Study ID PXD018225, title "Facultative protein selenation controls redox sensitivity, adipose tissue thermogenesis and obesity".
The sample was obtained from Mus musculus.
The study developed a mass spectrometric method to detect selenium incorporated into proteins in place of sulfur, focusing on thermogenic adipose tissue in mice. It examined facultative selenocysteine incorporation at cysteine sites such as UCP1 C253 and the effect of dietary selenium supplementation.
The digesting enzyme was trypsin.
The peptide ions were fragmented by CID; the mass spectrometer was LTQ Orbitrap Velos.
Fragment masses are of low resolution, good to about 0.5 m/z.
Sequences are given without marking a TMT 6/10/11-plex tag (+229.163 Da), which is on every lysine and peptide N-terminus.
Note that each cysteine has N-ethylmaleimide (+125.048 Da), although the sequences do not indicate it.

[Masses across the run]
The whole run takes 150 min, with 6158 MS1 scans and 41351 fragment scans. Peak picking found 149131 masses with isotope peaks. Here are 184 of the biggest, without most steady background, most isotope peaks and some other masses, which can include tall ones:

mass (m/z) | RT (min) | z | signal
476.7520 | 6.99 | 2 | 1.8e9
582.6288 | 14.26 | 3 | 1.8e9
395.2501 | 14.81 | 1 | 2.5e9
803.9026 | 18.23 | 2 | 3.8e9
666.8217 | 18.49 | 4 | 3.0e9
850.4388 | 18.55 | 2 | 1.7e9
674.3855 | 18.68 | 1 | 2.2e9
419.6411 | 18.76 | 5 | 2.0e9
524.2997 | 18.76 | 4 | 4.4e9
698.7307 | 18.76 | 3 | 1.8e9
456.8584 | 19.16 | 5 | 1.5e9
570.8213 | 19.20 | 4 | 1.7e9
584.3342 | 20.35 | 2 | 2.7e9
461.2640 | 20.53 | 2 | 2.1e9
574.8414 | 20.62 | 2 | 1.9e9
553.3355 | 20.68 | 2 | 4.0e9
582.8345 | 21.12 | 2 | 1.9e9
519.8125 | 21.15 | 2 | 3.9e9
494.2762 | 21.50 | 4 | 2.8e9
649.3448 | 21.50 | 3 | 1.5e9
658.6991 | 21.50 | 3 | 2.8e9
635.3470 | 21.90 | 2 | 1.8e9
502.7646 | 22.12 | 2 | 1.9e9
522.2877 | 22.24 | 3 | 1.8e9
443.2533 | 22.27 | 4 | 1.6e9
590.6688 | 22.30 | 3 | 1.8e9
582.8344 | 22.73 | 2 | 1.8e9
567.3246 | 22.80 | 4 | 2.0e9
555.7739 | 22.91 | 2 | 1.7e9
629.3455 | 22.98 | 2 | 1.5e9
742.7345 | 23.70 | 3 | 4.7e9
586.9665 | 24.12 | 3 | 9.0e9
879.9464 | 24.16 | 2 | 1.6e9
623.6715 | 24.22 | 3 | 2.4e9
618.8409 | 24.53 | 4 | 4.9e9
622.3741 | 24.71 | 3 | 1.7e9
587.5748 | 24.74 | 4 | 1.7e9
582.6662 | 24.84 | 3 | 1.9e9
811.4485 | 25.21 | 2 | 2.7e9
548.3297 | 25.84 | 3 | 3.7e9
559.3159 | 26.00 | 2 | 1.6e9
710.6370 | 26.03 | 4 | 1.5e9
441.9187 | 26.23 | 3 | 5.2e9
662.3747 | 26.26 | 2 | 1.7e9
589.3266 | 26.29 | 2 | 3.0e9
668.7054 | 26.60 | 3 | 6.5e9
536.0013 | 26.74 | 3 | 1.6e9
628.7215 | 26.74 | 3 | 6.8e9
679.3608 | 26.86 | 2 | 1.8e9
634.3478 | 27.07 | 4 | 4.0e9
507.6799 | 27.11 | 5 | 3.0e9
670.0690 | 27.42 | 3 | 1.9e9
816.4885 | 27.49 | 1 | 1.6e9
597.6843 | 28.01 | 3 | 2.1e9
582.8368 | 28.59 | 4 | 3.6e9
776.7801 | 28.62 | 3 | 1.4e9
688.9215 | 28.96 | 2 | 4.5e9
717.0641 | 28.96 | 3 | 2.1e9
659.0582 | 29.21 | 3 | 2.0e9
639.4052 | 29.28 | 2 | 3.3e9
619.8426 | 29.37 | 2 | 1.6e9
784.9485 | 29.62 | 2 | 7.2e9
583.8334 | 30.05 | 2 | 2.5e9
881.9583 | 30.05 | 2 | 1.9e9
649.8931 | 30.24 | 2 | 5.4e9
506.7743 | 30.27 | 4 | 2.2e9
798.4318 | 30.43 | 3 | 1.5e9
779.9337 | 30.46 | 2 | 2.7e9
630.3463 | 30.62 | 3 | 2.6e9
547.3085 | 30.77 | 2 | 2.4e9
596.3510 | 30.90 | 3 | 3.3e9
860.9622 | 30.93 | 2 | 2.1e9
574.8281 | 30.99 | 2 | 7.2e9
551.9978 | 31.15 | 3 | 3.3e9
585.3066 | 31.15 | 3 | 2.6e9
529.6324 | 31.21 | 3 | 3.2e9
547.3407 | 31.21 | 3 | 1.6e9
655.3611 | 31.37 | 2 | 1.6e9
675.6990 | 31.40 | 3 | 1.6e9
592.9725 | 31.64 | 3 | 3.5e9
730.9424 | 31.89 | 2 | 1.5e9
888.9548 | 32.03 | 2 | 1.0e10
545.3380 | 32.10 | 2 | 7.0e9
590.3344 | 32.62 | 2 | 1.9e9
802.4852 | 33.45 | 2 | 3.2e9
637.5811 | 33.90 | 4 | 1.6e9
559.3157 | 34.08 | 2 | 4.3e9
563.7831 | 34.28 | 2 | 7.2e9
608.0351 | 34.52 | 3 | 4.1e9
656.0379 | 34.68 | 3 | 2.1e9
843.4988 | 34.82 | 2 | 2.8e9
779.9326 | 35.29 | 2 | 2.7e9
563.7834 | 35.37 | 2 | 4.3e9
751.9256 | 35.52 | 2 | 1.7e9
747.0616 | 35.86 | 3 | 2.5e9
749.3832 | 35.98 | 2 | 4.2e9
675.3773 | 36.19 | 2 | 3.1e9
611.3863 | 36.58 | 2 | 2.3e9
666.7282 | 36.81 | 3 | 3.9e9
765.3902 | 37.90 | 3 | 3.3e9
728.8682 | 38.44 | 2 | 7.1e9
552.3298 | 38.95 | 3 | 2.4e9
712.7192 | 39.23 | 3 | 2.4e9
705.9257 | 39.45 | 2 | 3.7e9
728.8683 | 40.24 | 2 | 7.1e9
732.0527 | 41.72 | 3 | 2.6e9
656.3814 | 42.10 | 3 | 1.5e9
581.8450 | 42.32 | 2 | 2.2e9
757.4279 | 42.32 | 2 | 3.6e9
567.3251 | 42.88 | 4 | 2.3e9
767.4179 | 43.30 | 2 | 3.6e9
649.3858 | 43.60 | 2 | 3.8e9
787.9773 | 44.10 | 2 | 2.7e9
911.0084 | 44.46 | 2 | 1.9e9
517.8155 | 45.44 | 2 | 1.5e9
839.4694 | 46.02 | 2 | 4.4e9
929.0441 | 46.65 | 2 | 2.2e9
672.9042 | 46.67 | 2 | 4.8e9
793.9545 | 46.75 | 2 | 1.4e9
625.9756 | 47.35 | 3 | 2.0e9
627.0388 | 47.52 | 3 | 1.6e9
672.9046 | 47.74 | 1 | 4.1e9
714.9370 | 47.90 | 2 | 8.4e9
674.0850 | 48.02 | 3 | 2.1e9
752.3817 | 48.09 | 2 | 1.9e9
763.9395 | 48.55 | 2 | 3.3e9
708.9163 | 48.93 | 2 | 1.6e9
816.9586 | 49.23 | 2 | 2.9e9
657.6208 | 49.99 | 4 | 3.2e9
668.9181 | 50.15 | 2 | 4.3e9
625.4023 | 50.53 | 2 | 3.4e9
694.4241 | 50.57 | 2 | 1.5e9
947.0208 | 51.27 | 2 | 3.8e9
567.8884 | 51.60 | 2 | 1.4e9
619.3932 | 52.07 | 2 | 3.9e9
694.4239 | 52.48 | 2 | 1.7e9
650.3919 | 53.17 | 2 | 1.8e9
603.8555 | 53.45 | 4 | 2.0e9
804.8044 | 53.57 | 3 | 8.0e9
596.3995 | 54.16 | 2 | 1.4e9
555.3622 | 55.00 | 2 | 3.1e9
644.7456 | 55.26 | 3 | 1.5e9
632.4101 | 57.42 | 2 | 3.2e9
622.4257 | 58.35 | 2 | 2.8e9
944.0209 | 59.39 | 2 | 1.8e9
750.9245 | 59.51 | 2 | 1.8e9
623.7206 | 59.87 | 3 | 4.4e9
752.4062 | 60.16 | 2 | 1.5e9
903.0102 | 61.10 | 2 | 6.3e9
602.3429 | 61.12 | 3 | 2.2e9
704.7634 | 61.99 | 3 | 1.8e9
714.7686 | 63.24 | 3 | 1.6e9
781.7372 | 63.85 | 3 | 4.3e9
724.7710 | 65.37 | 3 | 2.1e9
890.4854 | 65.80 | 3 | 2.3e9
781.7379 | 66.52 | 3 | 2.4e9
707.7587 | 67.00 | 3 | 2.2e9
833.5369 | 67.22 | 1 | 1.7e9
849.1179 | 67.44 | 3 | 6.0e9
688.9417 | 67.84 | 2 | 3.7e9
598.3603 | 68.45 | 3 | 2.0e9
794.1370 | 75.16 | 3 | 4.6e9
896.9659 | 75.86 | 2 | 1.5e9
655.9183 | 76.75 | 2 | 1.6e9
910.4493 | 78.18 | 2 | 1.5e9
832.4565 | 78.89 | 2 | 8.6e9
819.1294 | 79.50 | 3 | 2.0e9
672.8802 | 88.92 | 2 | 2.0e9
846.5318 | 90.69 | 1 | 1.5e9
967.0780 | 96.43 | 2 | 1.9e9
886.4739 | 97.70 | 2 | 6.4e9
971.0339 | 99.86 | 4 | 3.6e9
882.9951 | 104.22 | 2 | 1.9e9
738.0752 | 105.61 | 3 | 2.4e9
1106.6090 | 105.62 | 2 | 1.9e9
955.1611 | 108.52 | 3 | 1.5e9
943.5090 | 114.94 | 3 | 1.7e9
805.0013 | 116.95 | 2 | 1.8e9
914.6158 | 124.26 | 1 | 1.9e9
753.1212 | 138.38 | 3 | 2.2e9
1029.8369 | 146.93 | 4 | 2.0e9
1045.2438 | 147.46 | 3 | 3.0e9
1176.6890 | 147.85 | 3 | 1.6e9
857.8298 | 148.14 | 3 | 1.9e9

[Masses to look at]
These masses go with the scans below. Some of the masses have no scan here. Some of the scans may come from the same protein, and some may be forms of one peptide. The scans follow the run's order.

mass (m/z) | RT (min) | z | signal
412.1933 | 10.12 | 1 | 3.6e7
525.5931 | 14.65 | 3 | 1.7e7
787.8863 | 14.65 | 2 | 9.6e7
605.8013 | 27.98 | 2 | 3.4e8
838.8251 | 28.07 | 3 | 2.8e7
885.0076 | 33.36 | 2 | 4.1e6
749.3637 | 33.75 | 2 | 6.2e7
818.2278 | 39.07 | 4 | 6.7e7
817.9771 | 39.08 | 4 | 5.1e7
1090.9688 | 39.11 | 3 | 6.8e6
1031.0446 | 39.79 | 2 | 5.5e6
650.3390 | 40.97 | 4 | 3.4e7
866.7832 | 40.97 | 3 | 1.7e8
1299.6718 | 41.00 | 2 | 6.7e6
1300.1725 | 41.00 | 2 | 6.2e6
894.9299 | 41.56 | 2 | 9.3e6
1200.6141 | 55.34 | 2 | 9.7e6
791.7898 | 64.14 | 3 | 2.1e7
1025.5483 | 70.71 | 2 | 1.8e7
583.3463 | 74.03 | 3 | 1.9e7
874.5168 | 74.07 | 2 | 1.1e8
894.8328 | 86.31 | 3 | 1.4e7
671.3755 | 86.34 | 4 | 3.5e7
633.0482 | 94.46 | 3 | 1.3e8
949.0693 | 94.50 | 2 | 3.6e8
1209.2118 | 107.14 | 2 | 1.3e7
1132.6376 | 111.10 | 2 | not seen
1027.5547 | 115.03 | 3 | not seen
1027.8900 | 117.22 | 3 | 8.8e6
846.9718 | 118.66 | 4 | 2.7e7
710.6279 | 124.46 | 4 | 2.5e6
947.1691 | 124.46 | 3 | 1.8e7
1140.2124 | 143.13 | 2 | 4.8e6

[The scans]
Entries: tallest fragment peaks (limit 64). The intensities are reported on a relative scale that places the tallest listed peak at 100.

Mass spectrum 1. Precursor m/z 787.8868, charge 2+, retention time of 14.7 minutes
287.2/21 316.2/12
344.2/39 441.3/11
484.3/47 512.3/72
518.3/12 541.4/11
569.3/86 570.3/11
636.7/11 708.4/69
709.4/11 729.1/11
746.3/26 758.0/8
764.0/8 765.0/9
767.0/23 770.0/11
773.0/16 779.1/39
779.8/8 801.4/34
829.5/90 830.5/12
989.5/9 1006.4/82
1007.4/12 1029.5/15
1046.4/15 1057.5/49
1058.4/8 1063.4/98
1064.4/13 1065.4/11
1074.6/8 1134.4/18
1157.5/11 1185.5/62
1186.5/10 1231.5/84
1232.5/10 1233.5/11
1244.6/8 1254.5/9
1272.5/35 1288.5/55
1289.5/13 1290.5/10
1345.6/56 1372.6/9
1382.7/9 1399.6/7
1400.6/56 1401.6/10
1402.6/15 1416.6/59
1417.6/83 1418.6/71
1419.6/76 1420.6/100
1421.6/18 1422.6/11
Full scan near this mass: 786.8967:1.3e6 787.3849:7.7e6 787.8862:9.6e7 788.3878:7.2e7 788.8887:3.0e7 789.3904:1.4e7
Identified fragments: 287.2: b1; 316.2: a2; 344.2: b2; 441.3: b3; 484.3: a4; 512.3: b4; 518.3: y4; 541.4: a5; 569.3: b5; 570.3: b5 M+1; 746.3: y5; 779.1: precursor-H2O++; 779.8: precursor-NH3++; 829.5: b7; 830.5: b7 M+1; 989.5: y7-NH3; 1006.4: y7; 1007.4: y7 M+1; 1029.5: a8; 1046.4: y8-NH3; 1057.5: b8; 1058.4: b8 M+1; 1063.4: y8; 1064.4: y8 M+1; 1134.4: y9; 1157.5: a9; 1185.5: b9; 1186.5: b9 M+1; 1231.5: y10; 1232.5: y10 M+1; 1244.6: a10; 1254.5: b10-H2O; 1272.5: b10; 1288.5: y11; 1289.5: y11 M+1; 1372.6: a11; 1382.7: b11-H2O; 1400.6: b11; 1401.6: b11 M+1
Putative IDs:
- GGPAGPYCQSQR - near certain
Protein: Nondiscriminating glutamyl-tRNA synthetase EARS2, mitochondrial (Ears2, Q9CXJ1)

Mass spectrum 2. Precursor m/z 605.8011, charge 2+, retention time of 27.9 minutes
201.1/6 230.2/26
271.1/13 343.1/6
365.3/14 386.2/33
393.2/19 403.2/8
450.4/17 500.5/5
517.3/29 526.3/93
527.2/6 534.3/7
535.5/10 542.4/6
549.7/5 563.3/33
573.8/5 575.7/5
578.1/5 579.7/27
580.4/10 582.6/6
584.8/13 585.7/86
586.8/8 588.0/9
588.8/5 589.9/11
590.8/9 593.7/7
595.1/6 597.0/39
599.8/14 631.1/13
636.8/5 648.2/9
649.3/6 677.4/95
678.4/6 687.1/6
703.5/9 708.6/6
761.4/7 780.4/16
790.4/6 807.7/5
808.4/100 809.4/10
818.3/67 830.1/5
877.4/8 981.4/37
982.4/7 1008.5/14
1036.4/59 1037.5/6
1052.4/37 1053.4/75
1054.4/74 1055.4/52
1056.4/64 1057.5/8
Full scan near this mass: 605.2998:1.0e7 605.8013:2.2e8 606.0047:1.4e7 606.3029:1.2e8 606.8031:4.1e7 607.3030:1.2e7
Identified fragments: 365.3: a1; 386.2: y2-NH3; 393.2: b1; 403.2: y2; 450.4: b2; 517.3: y3-NH3; 534.3: y3; 535.5: a3; 563.3: b3; 597.0: precursor-H2O++; 648.2: y4; 677.4: b4; 678.4: b4 M+1; 761.4: y5; 780.4: a5; 790.4: b5-H2O; 808.4: b5; 809.4: b5 M+1; 818.3: y6; 1008.5: a6; 1036.4: b6; 1037.5: b6 M+1
Putative IDs:
- YGLNMCR - near certain
Protein: Small ribosomal subunit protein uS14 (Rps29, P62274)

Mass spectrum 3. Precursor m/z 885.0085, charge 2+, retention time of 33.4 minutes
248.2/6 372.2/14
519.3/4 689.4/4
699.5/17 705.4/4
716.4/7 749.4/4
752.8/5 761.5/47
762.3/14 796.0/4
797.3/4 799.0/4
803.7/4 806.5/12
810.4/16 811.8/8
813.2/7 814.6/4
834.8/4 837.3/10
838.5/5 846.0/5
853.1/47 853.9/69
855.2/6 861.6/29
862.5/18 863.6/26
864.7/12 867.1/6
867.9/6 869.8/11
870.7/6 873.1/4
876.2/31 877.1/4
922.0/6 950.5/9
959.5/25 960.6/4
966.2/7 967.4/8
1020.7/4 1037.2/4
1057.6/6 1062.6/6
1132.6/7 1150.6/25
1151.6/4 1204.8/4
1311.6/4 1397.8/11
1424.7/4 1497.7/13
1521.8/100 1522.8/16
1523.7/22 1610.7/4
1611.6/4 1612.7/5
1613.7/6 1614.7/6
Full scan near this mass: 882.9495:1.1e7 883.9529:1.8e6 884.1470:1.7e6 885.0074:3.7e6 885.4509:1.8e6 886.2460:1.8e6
Identified fragments: 749.4: y4; 810.4: b5; 876.2: precursor-H2O++; 959.5: y6; 960.6: y6 M+1; 1020.7: b7; 1057.6: y7-NH3
Putative IDs:
- HTVQDPLMELK - very likely
Protein: Dystonin (Dst, Q91ZU6)

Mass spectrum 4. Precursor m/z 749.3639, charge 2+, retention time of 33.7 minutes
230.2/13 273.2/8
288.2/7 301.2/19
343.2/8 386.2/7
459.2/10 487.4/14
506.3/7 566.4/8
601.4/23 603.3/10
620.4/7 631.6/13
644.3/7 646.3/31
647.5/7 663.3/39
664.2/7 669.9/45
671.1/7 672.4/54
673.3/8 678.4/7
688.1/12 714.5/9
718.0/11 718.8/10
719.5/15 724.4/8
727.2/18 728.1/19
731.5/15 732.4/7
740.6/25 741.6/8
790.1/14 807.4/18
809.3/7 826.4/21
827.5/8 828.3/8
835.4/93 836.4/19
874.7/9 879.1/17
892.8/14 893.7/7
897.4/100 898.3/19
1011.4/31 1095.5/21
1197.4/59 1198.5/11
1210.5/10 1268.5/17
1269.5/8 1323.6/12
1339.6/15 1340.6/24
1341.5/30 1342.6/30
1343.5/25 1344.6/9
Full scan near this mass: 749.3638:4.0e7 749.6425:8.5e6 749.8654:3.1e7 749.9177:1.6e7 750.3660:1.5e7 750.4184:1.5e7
Identified fragments: 273.2: a1; 301.2: b1; 386.2: y2-NH3; 459.2: a2; 487.4: b2; 506.3: y7++; 566.4: y3; 601.4: b3; 644.3: a4; 646.3: y4-NH3; 647.5: y4-NH3 M+1; 663.3: y4; 664.2: y4 M+1; 672.4: b4; 673.3: b4 M+1; 740.6: precursor-H2O++; 807.4: a5; 809.3: y5-NH3; 826.4: y5; 827.5: y5 M+1; 835.4: b5; 836.4: b5 M+1; 897.4: y6; 898.3: y6 M+1; 1011.4: y7; 1095.5: b7; 1197.4: y8; 1198.5: y8 M+1; 1323.6: b8
Putative IDs:
- AWNAYPYCR - near certain
Protein: Phosphatidylinositol transfer protein beta isoform (Pitpnb, P53811) (or a close relative)

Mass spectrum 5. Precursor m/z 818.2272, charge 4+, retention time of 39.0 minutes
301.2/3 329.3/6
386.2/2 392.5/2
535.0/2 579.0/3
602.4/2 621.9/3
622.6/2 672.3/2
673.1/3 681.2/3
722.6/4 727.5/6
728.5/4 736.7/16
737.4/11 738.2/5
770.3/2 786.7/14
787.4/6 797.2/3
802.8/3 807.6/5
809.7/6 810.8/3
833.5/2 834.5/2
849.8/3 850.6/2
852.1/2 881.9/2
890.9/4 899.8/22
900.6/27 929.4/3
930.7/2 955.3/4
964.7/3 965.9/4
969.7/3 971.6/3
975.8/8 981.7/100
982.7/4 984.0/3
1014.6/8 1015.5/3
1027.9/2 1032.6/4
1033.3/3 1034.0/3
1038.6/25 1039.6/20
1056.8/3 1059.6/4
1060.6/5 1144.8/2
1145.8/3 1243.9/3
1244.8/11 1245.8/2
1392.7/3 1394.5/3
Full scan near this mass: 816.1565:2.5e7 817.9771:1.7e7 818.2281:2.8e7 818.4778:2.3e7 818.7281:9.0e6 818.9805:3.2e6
Identified fragments: 301.2: a1; 329.3: b1; 602.4: y3; 736.7: b10++; 737.4: b17+++; 786.7: y13++; 833.5: y6; 899.8: y15++; 964.7: b5-NH3; 981.7: b5; 982.7: b5 M+1; 1059.6: y8; 1144.8: y20++; 1243.9: y22++
Putative IDs:
- VPKPTSSSTQPEGSVLRPESGSILK as its M+1 isotope - very likely
- VPKPTSSSTQ(+0.98)PEGSVLRPESGSILK - long shot
Either deamidation, or the instrument picked a heavier isotope.
Protein: Dystonin (Dst, Q91ZU6)

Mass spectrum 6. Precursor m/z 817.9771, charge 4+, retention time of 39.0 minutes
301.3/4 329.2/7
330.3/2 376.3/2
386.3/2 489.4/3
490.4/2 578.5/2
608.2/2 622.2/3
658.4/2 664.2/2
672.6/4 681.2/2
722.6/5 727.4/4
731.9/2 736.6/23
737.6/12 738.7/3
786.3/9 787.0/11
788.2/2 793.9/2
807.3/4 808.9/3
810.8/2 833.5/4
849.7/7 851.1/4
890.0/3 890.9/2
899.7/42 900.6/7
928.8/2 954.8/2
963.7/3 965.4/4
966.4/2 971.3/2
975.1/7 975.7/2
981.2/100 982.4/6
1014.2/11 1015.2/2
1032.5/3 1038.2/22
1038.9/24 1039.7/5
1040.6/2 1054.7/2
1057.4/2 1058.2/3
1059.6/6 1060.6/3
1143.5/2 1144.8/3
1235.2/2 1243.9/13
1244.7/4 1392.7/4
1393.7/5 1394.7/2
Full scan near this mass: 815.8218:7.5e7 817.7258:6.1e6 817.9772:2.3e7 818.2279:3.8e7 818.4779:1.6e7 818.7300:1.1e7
Identified fragments: 301.3: a1; 329.2: b1; 376.3: y1; 489.4: y2; 736.6: b10++; 786.3: y13++; 833.5: y6; 849.7: b12++; 851.1: y14++; 899.7: y15++; 971.3: b15++; 981.2: y24+++; 1014.2: y17++; 1059.6: y8; 1060.6: y8 M+1; 1144.8: y20++; 1243.9: y22++
Putative IDs:
- VPKPTSSSTQPEGSVLRPESGSILK - near certain
Protein: Dystonin (Dst, Q91ZU6)

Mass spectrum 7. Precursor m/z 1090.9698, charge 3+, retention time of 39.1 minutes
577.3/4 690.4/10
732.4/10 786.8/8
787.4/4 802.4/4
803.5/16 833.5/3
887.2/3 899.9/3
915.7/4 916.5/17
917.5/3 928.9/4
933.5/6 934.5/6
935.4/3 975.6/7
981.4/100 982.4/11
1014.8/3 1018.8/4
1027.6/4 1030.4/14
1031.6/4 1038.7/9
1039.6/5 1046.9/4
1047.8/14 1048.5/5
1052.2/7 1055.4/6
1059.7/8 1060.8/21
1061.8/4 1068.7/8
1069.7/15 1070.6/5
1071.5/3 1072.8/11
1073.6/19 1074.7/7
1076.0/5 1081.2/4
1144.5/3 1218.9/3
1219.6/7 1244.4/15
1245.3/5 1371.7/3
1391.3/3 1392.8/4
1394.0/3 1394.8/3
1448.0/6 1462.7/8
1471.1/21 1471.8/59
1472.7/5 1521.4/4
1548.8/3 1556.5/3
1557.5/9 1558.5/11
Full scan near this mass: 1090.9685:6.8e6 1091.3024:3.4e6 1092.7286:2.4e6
Identified fragments: 786.8: y13++; 833.5: y6; 1027.6: b16++; 1059.7: y8; 1068.7: b6; 1144.5: y20++; 1218.9: b19++; 1471.1: y24++; 1471.8: b10; 1472.7: b10 M+1
Putative IDs:
- VPKPTSSSTQPEGSVLRPESGSILK as its M+2 isotope - toss-up
Protein: Dystonin (Dst, Q91ZU6), if the peptide is right

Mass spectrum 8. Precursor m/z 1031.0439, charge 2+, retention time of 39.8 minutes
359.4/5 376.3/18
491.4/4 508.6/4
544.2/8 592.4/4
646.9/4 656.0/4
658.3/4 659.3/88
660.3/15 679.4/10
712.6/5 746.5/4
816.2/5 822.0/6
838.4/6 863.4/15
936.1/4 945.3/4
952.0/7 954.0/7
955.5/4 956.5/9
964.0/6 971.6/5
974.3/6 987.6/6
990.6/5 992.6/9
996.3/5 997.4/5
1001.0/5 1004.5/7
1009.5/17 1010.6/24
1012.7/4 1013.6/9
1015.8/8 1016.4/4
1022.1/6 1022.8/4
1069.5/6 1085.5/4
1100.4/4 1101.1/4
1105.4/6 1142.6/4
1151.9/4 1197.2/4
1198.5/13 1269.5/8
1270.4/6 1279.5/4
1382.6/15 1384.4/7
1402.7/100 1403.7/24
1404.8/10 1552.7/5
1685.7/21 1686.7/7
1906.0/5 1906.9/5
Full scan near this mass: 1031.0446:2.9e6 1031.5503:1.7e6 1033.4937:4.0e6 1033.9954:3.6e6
Identified fragments: 376.3: y1; 491.4: y2; 544.2: b3; 592.4: y3; 659.3: b4; 660.3: b4 M+1; 679.4: y4; 863.4: y6; 956.5: b7; 992.6: y7; 1022.1: precursor-H2O++; 1069.5: b8; 1105.4: y8; 1198.5: b9; 1269.5: b10; 1270.4: b10 M+1; 1382.6: b11; 1402.7: y11; 1403.7: y11 M+1; 1552.7: b13-H2O; 1685.7: b14; 1686.7: b14 M+1
Putative IDs:
- EGQDPAELEALSTDK - near certain
Protein: Cytoplasmic 60S subunit biogenesis factor ZNF622 (Znf622, Q91VY9)

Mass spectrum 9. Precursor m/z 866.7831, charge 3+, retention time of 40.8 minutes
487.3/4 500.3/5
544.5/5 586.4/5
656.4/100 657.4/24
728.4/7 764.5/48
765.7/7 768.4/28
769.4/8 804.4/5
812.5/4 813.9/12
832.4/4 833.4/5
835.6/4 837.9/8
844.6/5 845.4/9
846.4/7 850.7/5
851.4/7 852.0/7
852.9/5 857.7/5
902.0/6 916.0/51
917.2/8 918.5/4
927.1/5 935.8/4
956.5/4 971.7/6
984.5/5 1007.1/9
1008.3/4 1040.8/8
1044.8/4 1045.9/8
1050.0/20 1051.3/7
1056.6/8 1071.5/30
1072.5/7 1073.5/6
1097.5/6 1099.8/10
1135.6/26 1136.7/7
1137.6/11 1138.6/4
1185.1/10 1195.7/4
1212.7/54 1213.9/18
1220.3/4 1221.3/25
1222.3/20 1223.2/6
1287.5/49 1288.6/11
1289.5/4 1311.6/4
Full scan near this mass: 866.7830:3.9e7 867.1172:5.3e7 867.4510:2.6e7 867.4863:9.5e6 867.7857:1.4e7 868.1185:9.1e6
Identified fragments: 487.3: b3; 500.3: y4; 586.4: b4; 656.4: y10++; 728.4: b6; 764.5: y12++; 768.4: y7; 769.4: y7 M+1; 916.0: b13++; 956.5: b7; 1007.1: y16++; 1050.0: b16++; 1056.6: y17++; 1071.5: b8; 1072.5: b8 M+1; 1135.6: y19++; 1212.7: b19++; 1287.5: b10; 1288.6: b10 M+1; 1311.6: y10
Putative IDs:
- VASVAACDTDGKEPGNPLDR - near certain
Protein: Transcription elongation factor, mitochondrial (Tefm, Q5SSK3)

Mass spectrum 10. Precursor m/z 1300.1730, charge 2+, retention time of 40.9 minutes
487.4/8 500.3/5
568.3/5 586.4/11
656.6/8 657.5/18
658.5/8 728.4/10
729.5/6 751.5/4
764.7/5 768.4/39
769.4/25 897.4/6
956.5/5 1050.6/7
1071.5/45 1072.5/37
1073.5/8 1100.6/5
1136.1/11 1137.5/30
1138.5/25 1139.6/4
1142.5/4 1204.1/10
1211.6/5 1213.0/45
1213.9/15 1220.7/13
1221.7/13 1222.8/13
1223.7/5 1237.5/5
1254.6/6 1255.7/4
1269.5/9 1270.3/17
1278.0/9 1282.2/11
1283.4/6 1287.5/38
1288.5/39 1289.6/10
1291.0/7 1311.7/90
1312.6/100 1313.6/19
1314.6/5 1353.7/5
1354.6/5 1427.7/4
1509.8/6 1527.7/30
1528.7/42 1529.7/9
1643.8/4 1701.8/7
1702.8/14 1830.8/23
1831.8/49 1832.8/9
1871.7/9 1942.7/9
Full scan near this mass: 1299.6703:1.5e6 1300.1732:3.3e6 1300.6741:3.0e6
Identified fragments: 487.4: b3; 500.3: y4; 568.3: b4-H2O; 586.4: b4; 656.6: y10++; 657.5: b5; 658.5: b5 M+1; 728.4: b6; 729.5: b6 M+1; 768.4: y7; 897.4: y8; 956.5: b7; 1071.5: b8; 1072.5: b8 M+1; 1213.0: b19++; 1237.5: y9-NH3; 1254.6: y9; 1255.7: y9 M+1; 1269.5: b10-H2O; 1287.5: b10; 1311.7: y10; 1509.8: y12-H2O; 1527.7: y12; 1701.8: b12; 1830.8: b13
Putative IDs:
- VASVAACDTDGKEPGNPLDR as its M+1 isotope - likely
- VASVAACDTDGKEPGN(+0.98)PLDR - long shot
Either deamidation, or the instrument picked a heavier isotope.
Protein: Transcription elongation factor, mitochondrial (Tefm, Q5SSK3)

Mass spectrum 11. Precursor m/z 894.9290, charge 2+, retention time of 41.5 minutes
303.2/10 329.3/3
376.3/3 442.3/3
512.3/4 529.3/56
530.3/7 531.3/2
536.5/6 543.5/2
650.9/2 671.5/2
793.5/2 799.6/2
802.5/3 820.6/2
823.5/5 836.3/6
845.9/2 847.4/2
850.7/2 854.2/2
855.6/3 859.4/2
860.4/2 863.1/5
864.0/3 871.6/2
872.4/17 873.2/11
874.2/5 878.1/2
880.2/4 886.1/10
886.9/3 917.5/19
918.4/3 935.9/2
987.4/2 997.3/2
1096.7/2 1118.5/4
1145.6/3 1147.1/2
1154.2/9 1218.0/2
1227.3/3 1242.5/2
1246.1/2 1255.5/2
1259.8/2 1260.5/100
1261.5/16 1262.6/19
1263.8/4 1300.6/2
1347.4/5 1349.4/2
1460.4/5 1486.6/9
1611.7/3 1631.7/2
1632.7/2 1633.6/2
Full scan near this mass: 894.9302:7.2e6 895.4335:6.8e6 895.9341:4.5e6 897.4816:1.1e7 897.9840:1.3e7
Identified fragments: 303.2: y2; 329.3: b1; 442.3: b2; 512.3: y4-NH3; 529.3: y4; 530.3: y4 M+1; 671.5: b4; 802.5: b5; 854.2: y6-H2O; 872.4: y6; 873.2: y6 M+1; 886.1: precursor-H2O++; 917.5: b6; 918.4: b6 M+1; 1118.5: y8; 1145.6: b7; 1242.5: b8-H2O; 1260.5: b8; 1261.5: b8 M+1; 1347.4: y10; 1486.6: b10
Putative IDs:
- VLTQMDCDPEQR - near certain
Protein: Dystonin (Dst, Q91ZU6)

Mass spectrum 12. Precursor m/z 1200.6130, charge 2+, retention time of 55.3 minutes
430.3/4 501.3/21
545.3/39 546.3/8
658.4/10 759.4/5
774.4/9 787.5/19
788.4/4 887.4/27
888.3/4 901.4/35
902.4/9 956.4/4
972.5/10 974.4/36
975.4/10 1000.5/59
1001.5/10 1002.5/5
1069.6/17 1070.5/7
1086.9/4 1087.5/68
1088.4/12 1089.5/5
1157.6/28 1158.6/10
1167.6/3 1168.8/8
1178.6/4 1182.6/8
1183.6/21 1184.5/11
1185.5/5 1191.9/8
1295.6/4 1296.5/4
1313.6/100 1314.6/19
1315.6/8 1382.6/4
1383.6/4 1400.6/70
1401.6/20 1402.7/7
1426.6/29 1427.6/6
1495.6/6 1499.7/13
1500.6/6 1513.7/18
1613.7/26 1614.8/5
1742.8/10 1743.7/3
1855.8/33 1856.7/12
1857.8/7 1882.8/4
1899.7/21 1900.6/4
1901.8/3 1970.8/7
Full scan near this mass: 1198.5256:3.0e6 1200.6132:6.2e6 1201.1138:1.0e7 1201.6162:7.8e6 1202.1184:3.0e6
Identified fragments: 430.3: b2; 501.3: y4; 545.3: b3; 546.3: b3 M+1; 658.4: b4; 759.4: a5; 787.5: b5; 788.4: b5 M+1; 887.4: y8; 888.3: y8 M+1; 901.4: b6; 902.4: b6 M+1; 956.4: y9-H2O; 972.5: a7; 974.4: y9; 975.4: y9 M+1; 1000.5: b7; 1001.5: b7 M+1; 1069.6: b8-H2O or y10-H2O; 1087.5: y10 or b8; 1167.6: b9-NH3; 1184.5: b9; 1185.5: b9 M+1; 1191.9: precursor-H2O++; 1313.6: y12; 1314.6: y12 M+1; 1382.6: y13-H2O; 1383.6: y13-NH3; 1400.6: y13; 1401.6: y13 M+1; 1426.6: b11; 1427.6: b11 M+1; 1495.6: b12-H2O; 1499.7: y14; 1500.6: y14 M+1; 1513.7: b12; 1613.7: y15; 1614.8: y15 M+1; 1742.8: y16; 1743.7: y16 M+1; 1855.8: y17; 1856.7: y17 M+1; 1882.8: b16-NH3; 1899.7: b16; 1900.6: b16 M+1; 1970.8: y18
Putative IDs:
- AEDLENVSPEISPSSDNIVR - near certain
Protein: Dystonin (Dst, Q91ZU6)

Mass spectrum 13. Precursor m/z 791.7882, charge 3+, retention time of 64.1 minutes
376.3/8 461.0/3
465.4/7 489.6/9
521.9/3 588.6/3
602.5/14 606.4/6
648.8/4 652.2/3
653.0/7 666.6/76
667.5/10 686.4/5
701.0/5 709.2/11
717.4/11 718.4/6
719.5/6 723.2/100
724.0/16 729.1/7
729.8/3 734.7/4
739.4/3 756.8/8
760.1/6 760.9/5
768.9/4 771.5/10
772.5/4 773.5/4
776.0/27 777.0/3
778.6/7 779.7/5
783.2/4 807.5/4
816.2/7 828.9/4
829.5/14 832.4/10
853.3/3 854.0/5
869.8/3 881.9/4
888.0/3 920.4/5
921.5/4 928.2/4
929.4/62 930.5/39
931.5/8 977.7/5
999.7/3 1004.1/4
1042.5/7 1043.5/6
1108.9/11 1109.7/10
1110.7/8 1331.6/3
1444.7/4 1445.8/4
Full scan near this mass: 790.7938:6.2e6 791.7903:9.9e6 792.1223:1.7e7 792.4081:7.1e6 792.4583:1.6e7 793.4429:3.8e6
Identified fragments: 376.3: y1; 489.6: b5++; 521.9: y6++; 602.5: b7++; 666.6: b8++; 717.4: y3; 723.2: b9++; 771.5: b10++; 807.5: b3; 828.9: b11++; 832.4: y4; 929.4: y5; 930.5: y5 M+1; 977.7: b5; 999.7: b13++; 1042.5: y6; 1043.5: y6 M+1
Putative IDs:
- KGYLGPEQLPDCLK - near certain
Protein: Malate dehydrogenase, mitochondrial (Mdh2, P08249)

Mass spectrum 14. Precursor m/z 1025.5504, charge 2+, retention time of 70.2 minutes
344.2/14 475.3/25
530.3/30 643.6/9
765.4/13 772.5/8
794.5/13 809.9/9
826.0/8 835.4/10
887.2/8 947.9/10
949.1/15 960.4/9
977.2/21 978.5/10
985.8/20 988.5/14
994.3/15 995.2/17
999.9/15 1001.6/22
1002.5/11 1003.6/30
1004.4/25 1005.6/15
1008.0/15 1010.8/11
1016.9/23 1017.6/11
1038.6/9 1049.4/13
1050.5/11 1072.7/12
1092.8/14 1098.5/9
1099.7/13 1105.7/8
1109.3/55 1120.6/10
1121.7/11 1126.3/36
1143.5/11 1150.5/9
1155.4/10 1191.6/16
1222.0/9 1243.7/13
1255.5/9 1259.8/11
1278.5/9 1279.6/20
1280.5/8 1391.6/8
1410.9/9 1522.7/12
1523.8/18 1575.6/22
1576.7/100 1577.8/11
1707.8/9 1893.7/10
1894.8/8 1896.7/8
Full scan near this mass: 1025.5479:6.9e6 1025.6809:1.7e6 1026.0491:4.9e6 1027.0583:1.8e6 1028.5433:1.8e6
Identified fragments: 344.2: b1; 475.3: b2; 772.5: b5; 835.4: y9; 1001.6: b8; 1002.5: b8 M+1; 1049.4: y11; 1120.6: y12; 1191.6: y13; 1278.5: y14; 1391.6: y15; 1575.6: y17
Putative IDs:
- NMPSLSAATLASLGGTSSR - very likely
Protein: Leucine-rich repeat flightless-interacting protein 1 (Lrrfip1, Q3UZ39)

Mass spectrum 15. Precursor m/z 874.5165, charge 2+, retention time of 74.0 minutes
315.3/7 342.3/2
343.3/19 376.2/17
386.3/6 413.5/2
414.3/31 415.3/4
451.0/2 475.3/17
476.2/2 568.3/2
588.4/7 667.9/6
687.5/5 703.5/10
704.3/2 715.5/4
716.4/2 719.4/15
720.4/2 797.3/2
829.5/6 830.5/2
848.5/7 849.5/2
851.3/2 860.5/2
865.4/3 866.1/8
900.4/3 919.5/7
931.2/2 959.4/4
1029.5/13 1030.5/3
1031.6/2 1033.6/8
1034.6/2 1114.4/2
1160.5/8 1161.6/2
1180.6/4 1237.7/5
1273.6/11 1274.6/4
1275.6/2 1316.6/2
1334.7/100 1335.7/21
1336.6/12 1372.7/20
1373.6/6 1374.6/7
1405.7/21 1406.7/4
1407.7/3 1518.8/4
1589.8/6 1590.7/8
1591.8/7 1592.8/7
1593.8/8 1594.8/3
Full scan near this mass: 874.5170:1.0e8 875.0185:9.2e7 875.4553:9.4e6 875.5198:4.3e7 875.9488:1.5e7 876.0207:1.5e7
Identified fragments: 315.3: a1; 343.3: b1; 376.2: y1; 386.3: a2; 414.3: b2; 415.3: b2 M+1; 475.3: y2; 476.2: y2 M+1; 568.3: b4; 588.4: y3; 667.9: y10++; 687.5: a5; 703.5: y11++; 715.5: b5; 716.4: b5 M+1; 719.4: y4; 720.4: y4 M+1; 829.5: b6; 848.5: y5; 849.5: y5 M+1; 865.4: precursor-H2O++; 900.4: b7; 919.5: y6; 1029.5: b8; 1030.5: b8 M+1; 1033.6: y7; 1034.6: y7 M+1; 1160.5: b9; 1161.6: b9 M+1; 1180.6: y8; 1237.7: y9; 1273.6: b10; 1274.6: b10 M+1; 1334.7: y10; 1335.7: y10 M+1; 1372.7: b11; 1373.6: b11 M+1; 1405.7: y11; 1406.7: y11 M+1
Putative IDs:
- LAPGFNAEMIVK - near certain
Protein: Peptidyl-prolyl cis-trans isomerase FKBP9 (Fkbp9, Q9Z247)

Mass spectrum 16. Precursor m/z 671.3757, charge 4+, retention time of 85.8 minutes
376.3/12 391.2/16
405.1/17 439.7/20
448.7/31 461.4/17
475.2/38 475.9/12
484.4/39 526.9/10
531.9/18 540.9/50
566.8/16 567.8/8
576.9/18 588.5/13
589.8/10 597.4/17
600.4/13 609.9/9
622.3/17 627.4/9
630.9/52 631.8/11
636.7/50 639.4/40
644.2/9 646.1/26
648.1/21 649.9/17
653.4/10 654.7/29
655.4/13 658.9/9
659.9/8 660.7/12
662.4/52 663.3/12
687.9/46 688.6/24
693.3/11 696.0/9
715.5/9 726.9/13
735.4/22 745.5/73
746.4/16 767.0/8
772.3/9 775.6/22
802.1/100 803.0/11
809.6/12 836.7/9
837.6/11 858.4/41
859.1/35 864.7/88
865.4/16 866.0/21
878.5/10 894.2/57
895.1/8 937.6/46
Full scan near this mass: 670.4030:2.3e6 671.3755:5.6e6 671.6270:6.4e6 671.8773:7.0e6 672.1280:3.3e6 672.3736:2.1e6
Identified fragments: 448.7: b5++; 484.4: b6++; 540.9: b7++; 597.4: b8++; 662.4: y5; 663.3: y5 M+1; 687.9: y9++; 745.5: y10++; 775.6: y6; 802.1: y11++; 809.6: b4; 858.4: y12++; 894.2: y13++; 937.6: y14++
Putative IDs:
- ITCHSALLDLEKLPEFNR - near certain
Protein: Nondiscriminating glutamyl-tRNA synthetase EARS2, mitochondrial (Ears2, Q9CXJ1)

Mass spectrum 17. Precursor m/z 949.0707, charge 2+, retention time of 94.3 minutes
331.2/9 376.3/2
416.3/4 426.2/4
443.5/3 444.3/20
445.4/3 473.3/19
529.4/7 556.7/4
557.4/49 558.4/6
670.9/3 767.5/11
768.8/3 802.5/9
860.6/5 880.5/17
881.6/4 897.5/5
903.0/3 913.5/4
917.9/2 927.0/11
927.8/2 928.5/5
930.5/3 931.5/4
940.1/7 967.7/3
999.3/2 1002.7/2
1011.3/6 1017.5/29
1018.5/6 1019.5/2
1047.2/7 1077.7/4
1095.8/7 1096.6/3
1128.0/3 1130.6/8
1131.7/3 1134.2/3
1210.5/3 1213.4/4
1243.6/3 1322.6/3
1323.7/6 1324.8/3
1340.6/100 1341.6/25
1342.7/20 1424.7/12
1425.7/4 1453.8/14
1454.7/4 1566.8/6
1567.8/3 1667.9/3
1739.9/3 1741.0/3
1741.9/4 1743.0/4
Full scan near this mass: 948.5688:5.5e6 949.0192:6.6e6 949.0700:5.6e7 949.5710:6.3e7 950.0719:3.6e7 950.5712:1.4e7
Identified fragments: 331.2: b1; 376.3: y1; 416.3: a2; 426.2: b2-H2O; 444.3: b2; 445.4: b2 M+1; 473.3: y2; 529.4: a3; 557.4: b3; 558.4: b3 M+1; 670.9: y9++; 767.5: b5; 802.5: y4; 880.5: b6; 881.6: b6 M+1; 913.5: y5-NH3; 930.5: y5; 940.1: precursor-H2O++; 967.7: b7; 1017.5: y6; 1018.5: y6 M+1; 1077.7: b8-H2O; 1095.8: b8; 1130.6: y7; 1131.7: y7 M+1; 1243.6: y8; 1340.6: y9; 1341.6: y9 M+1; 1424.7: b10; 1425.7: b10 M+1; 1453.8: y10; 1454.7: y10 M+1; 1566.8: y11; 1567.8: y11 M+1
Putative IDs:
- TIIPLISQCTPK - near certain
Protein: Malate dehydrogenase, mitochondrial (Mdh2, P08249)

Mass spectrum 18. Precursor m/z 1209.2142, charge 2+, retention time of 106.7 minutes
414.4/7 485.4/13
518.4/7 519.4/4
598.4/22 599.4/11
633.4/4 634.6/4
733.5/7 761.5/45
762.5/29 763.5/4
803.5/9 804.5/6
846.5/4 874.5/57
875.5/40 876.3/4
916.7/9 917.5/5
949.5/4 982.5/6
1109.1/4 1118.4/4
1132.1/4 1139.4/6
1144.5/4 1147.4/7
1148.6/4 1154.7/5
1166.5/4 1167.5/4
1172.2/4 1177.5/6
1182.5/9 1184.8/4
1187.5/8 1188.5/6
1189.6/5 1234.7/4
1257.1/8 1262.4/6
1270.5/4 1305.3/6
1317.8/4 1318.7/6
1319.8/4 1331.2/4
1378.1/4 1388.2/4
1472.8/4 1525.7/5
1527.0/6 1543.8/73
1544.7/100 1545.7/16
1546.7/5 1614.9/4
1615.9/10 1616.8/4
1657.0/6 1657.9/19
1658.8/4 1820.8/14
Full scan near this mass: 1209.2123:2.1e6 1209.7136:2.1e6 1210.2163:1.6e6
Identified fragments: 414.4: b2; 485.4: b3; 518.4: y3; 598.4: b4; 599.4: b4 M+1; 633.4: y4; 733.5: a5; 761.5: b5; 762.5: b5 M+1; 803.5: y6; 804.5: y6 M+1; 846.5: a6; 874.5: b6; 875.5: b6 M+1; 916.7: y7; 917.5: y7 M+1; 1187.5: b9; 1188.5: b9 M+1; 1317.8: y11; 1525.7: y13-H2O; 1527.0: y13-NH3; 1543.8: y13; 1614.9: b13; 1657.0: y14
Putative IDs:
- IAALYIPESSQVIGLDAAK - near certain
Protein: Dystonin (Dst, Q91ZU6)

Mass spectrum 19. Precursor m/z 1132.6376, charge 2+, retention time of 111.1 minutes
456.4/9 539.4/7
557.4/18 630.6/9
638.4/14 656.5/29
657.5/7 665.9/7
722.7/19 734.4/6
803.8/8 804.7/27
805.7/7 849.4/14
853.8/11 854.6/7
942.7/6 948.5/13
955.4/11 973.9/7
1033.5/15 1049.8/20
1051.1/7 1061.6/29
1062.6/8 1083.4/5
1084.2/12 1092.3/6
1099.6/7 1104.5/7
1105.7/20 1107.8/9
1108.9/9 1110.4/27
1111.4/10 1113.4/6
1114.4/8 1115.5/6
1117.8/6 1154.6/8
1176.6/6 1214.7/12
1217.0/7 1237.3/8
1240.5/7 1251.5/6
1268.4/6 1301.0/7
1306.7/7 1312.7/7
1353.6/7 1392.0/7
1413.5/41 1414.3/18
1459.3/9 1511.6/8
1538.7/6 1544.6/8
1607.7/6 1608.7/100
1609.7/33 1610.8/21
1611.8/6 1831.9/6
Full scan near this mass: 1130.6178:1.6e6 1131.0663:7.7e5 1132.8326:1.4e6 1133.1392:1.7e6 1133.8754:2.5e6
Identified fragments: 456.4: b2; 539.4: b3-H2O; 557.4: b3; 638.4: b4-H2O; 656.5: b4; 657.5: b4 M+1; 734.4: y5; 804.7: y13++; 1083.4: y8; 1154.6: y9; 1511.6: y12; 1608.7: y13; 1609.7: y13 M+1; 1831.9: b15
Putative IDs:
- IITVPPFLAYGEEGDGK - near certain
Protein: Peptidyl-prolyl cis-trans isomerase FKBP9 (Fkbp9, Q9Z247)

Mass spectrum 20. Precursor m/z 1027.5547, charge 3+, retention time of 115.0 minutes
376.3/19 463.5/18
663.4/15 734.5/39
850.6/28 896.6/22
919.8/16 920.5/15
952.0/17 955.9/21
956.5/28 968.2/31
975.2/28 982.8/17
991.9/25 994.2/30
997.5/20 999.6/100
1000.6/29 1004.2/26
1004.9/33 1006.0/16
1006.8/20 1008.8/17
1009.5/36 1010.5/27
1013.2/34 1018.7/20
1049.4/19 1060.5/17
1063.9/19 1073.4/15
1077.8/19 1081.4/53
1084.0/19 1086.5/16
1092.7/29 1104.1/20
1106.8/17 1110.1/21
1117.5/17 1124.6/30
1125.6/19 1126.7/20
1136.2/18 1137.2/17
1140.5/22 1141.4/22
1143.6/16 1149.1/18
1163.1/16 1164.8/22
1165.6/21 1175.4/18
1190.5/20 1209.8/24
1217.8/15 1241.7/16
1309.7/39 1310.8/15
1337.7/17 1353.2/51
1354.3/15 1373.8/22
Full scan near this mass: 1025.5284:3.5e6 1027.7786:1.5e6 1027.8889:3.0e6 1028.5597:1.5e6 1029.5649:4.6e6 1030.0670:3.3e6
Identified fragments: 376.3: y1; 463.5: y2; 663.4: y4; 734.5: y5; 850.6: b12++; 920.5: y7; 999.6: b15++; 1081.4: b16++; 1124.6: b17++; 1209.8: b19++; 1309.7: b9 or b21++; 1353.2: b22++
Putative IDs:
- VVLPCSVQEYQVGQLYSVAEASK - very likely
Protein: Phosphatidylinositol transfer protein beta isoform (Pitpnb, P53811)

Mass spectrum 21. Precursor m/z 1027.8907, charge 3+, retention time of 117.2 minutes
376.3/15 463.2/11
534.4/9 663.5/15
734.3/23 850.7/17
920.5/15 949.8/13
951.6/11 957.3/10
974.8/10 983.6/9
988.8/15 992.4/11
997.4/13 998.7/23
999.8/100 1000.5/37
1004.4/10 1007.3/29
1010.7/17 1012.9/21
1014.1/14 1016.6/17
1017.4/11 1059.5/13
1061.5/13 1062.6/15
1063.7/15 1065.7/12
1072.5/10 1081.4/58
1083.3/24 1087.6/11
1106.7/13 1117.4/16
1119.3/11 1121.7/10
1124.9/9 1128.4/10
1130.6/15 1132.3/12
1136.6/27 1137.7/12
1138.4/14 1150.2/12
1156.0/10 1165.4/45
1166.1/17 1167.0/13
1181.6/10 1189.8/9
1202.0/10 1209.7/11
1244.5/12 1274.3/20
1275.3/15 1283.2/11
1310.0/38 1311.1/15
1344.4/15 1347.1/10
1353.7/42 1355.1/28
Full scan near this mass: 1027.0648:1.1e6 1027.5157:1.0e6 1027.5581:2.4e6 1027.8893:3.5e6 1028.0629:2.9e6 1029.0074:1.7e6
Identified fragments: 376.3: y1; 463.2: y2; 534.4: y3; 663.5: y4; 734.3: y5; 850.7: b12++; 920.5: y7; 999.8: b15++; 1081.4: b16++; 1124.9: b17++; 1165.4: b18-H2O++; 1209.7: b19++; 1274.3: b20++; 1310.0: b21++; 1344.4: b22-H2O++
Putative IDs:
- VVLPCSVQEYQVGQLYSVAEASK as its M+1 isotope - likely
- VVLPCSVQ(+0.98)EYQVGQLYSVAEASK - long shot
Either deamidation, or the instrument picked a heavier isotope.
Protein: Phosphatidylinositol transfer protein beta isoform (Pitpnb, P53811)

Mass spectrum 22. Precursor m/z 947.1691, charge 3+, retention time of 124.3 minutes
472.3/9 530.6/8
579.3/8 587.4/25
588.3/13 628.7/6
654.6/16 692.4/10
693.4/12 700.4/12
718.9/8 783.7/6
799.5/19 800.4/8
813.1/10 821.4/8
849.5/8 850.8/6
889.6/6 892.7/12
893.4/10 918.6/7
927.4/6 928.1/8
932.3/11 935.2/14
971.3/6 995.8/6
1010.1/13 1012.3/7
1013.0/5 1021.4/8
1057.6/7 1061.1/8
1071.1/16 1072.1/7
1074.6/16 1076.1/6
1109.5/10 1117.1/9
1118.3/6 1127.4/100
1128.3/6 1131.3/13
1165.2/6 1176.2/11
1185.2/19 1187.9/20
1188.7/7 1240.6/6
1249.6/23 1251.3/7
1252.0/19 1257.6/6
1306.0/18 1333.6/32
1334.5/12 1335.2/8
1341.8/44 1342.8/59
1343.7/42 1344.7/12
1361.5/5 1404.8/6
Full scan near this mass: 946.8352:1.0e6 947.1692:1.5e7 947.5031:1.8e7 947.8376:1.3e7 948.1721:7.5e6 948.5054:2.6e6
Identified fragments: 472.3: b2; 579.3: y4; 587.4: b3; 588.3: b3 M+1; 654.6: y8++; 692.4: y5; 693.4: b10-H2O++; 700.4: b4; 718.9: y9++; 783.7: y10++; 799.5: b5; 800.4: b5 M+1; 821.4: y6; 892.7: y12++; 927.4: b6; 1010.1: b13++; 1074.6: b14++; 1127.4: y16++; 1131.3: b15++; 1187.9: b16++; 1249.6: y18++; 1252.0: b17++; 1257.6: b9-NH3; 1333.6: b18++
Putative IDs:
- LEDLVQESMEEKEELLQYR - near certain
Protein: a variant or close relative of Dystonin (Dst, Q91ZU6)

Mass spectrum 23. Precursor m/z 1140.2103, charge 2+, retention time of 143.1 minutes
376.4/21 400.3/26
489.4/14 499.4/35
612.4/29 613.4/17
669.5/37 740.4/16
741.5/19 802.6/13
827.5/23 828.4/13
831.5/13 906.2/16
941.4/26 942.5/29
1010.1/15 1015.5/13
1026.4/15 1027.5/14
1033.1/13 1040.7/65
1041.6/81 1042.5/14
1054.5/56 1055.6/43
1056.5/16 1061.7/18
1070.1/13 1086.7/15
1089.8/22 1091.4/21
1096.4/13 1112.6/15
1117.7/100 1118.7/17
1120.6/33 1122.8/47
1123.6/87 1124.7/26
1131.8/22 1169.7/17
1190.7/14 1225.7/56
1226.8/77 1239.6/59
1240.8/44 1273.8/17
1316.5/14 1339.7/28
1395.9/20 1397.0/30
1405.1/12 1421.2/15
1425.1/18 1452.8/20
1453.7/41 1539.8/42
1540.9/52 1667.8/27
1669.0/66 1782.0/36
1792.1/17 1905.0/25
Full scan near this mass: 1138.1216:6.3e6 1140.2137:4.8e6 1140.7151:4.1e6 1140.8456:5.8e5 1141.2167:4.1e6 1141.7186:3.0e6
Identified fragments: 376.4: y1; 400.3: b2; 489.4: y2; 499.4: b3; 612.4: b4; 669.5: b5; 740.4: b6; 827.5: b7; 828.4: b7 M+1; 941.4: b9; 1040.7: y7; 1054.5: b10; 1055.6: b10 M+1; 1225.7: y9; 1239.6: b12; 1240.8: b12 M+1; 1395.9: y11; 1452.8: y12; 1539.8: y13; 1667.8: y15
Putative IDs:
- VAVLGASGGIGQPLS(+27.99)LLLK - likely
Protein: Malate dehydrogenase, mitochondrial (Mdh2, P08249), if the peptide is right

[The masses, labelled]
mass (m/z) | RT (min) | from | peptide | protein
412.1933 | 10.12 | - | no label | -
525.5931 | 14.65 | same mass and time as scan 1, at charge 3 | GGPAGPYCQSQR | Ears2
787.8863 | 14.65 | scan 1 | GGPAGPYCQSQR | Ears2
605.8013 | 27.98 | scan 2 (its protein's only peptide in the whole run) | YGLNMCR | Rps29 (rests on one peptide)
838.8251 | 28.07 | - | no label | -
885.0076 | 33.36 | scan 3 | HTVQDPLMELK | Dst
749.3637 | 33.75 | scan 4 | AWNAYPYCR | Pitpnb (or a close relative)
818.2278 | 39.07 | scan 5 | VPKPTSSSTQPEGSVLRPESGSILK as its M+1 isotope | Dst
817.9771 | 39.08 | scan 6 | VPKPTSSSTQPEGSVLRPESGSILK | Dst
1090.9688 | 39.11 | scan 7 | VPKPTSSSTQPEGSVLRPESGSILK as its M+2 isotope (uncertain) | Dst, if the peptide is right
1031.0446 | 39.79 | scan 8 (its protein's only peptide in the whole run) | EGQDPAELEALSTDK | Znf622 (rests on one peptide)
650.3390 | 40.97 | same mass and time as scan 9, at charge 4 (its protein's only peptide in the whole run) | VASVAACDTDGKEPGNPLDR | Tefm (rests on one peptide)
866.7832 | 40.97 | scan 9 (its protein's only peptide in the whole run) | VASVAACDTDGKEPGNPLDR | Tefm (rests on one peptide)
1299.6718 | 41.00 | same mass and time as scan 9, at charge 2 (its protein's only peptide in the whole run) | VASVAACDTDGKEPGNPLDR | Tefm (rests on one peptide)
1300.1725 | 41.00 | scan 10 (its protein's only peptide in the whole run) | VASVAACDTDGKEPGNPLDR as its M+1 isotope (uncertain) | Tefm (rests on one peptide)
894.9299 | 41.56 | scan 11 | VLTQMDCDPEQR | Dst
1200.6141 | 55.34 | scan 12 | AEDLENVSPEISPSSDNIVR | Dst
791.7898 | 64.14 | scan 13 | KGYLGPEQLPDCLK | Mdh2
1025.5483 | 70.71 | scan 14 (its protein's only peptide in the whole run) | NMPSLSAATLASLGGTSSR | Lrrfip1 (rests on one peptide)
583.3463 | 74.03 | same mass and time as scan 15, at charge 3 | LAPGFNAEMIVK | Fkbp9
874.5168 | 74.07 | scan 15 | LAPGFNAEMIVK | Fkbp9
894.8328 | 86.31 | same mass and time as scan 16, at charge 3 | ITCHSALLDLEKLPEFNR | Ears2
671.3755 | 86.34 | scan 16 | ITCHSALLDLEKLPEFNR | Ears2
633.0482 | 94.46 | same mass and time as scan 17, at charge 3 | TIIPLISQCTPK | Mdh2
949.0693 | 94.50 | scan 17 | TIIPLISQCTPK | Mdh2
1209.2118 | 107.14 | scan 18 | IAALYIPESSQVIGLDAAK | Dst
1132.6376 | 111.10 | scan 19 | IITVPPFLAYGEEGDGK | Fkbp9
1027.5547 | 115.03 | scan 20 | VVLPCSVQEYQVGQLYSVAEASK | Pitpnb
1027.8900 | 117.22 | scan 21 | VVLPCSVQEYQVGQLYSVAEASK as its M+1 isotope (uncertain) | Pitpnb
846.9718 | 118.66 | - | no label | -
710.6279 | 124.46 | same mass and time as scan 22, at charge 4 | LEDLVQESMEEKEELLQYR | a variant or close relative of Dst
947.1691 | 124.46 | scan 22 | LEDLVQESMEEKEELLQYR | a variant or close relative of Dst
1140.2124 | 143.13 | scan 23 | VAVLGASGGIGQPLS(+27.99)LLLK (uncertain) | Mdh2, if the peptide is right

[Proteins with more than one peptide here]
- Scans 1 and 16: 2 peptides of Nondiscriminating glutamyl-tRNA synthetase EARS2, mitochondrial (Ears2, Q9CXJ1). These scans cover residues 109-120 and 339-356 of its 523 residues.
- Scans 3, 5, 6, 11, 12, 18 and 22: 6 peptides of Dystonin (Dst, Q91ZU6) or of its close relatives. Scan 7 may belong here too.
- Scans 4, 20 and 21: 2 peptides of Phosphatidylinositol transfer protein beta isoform (Pitpnb, P53811). These scans cover residues 9-31 and 87-95 of its 271 residues. 1 of the peptides could also come from a close relative.
- Scans 13 and 17: 2 peptides of Malate dehydrogenase, mitochondrial (Mdh2, P08249). These scans cover residues 78-91 and 204-215 of its 338 residues. Scan 23 may belong here too.
- Scans 15 and 19: 2 peptides of Peptidyl-prolyl cis-trans isomerase FKBP9 (Fkbp9, Q9Z247). These scans cover residues 220-236 and 528-539 of its 570 residues.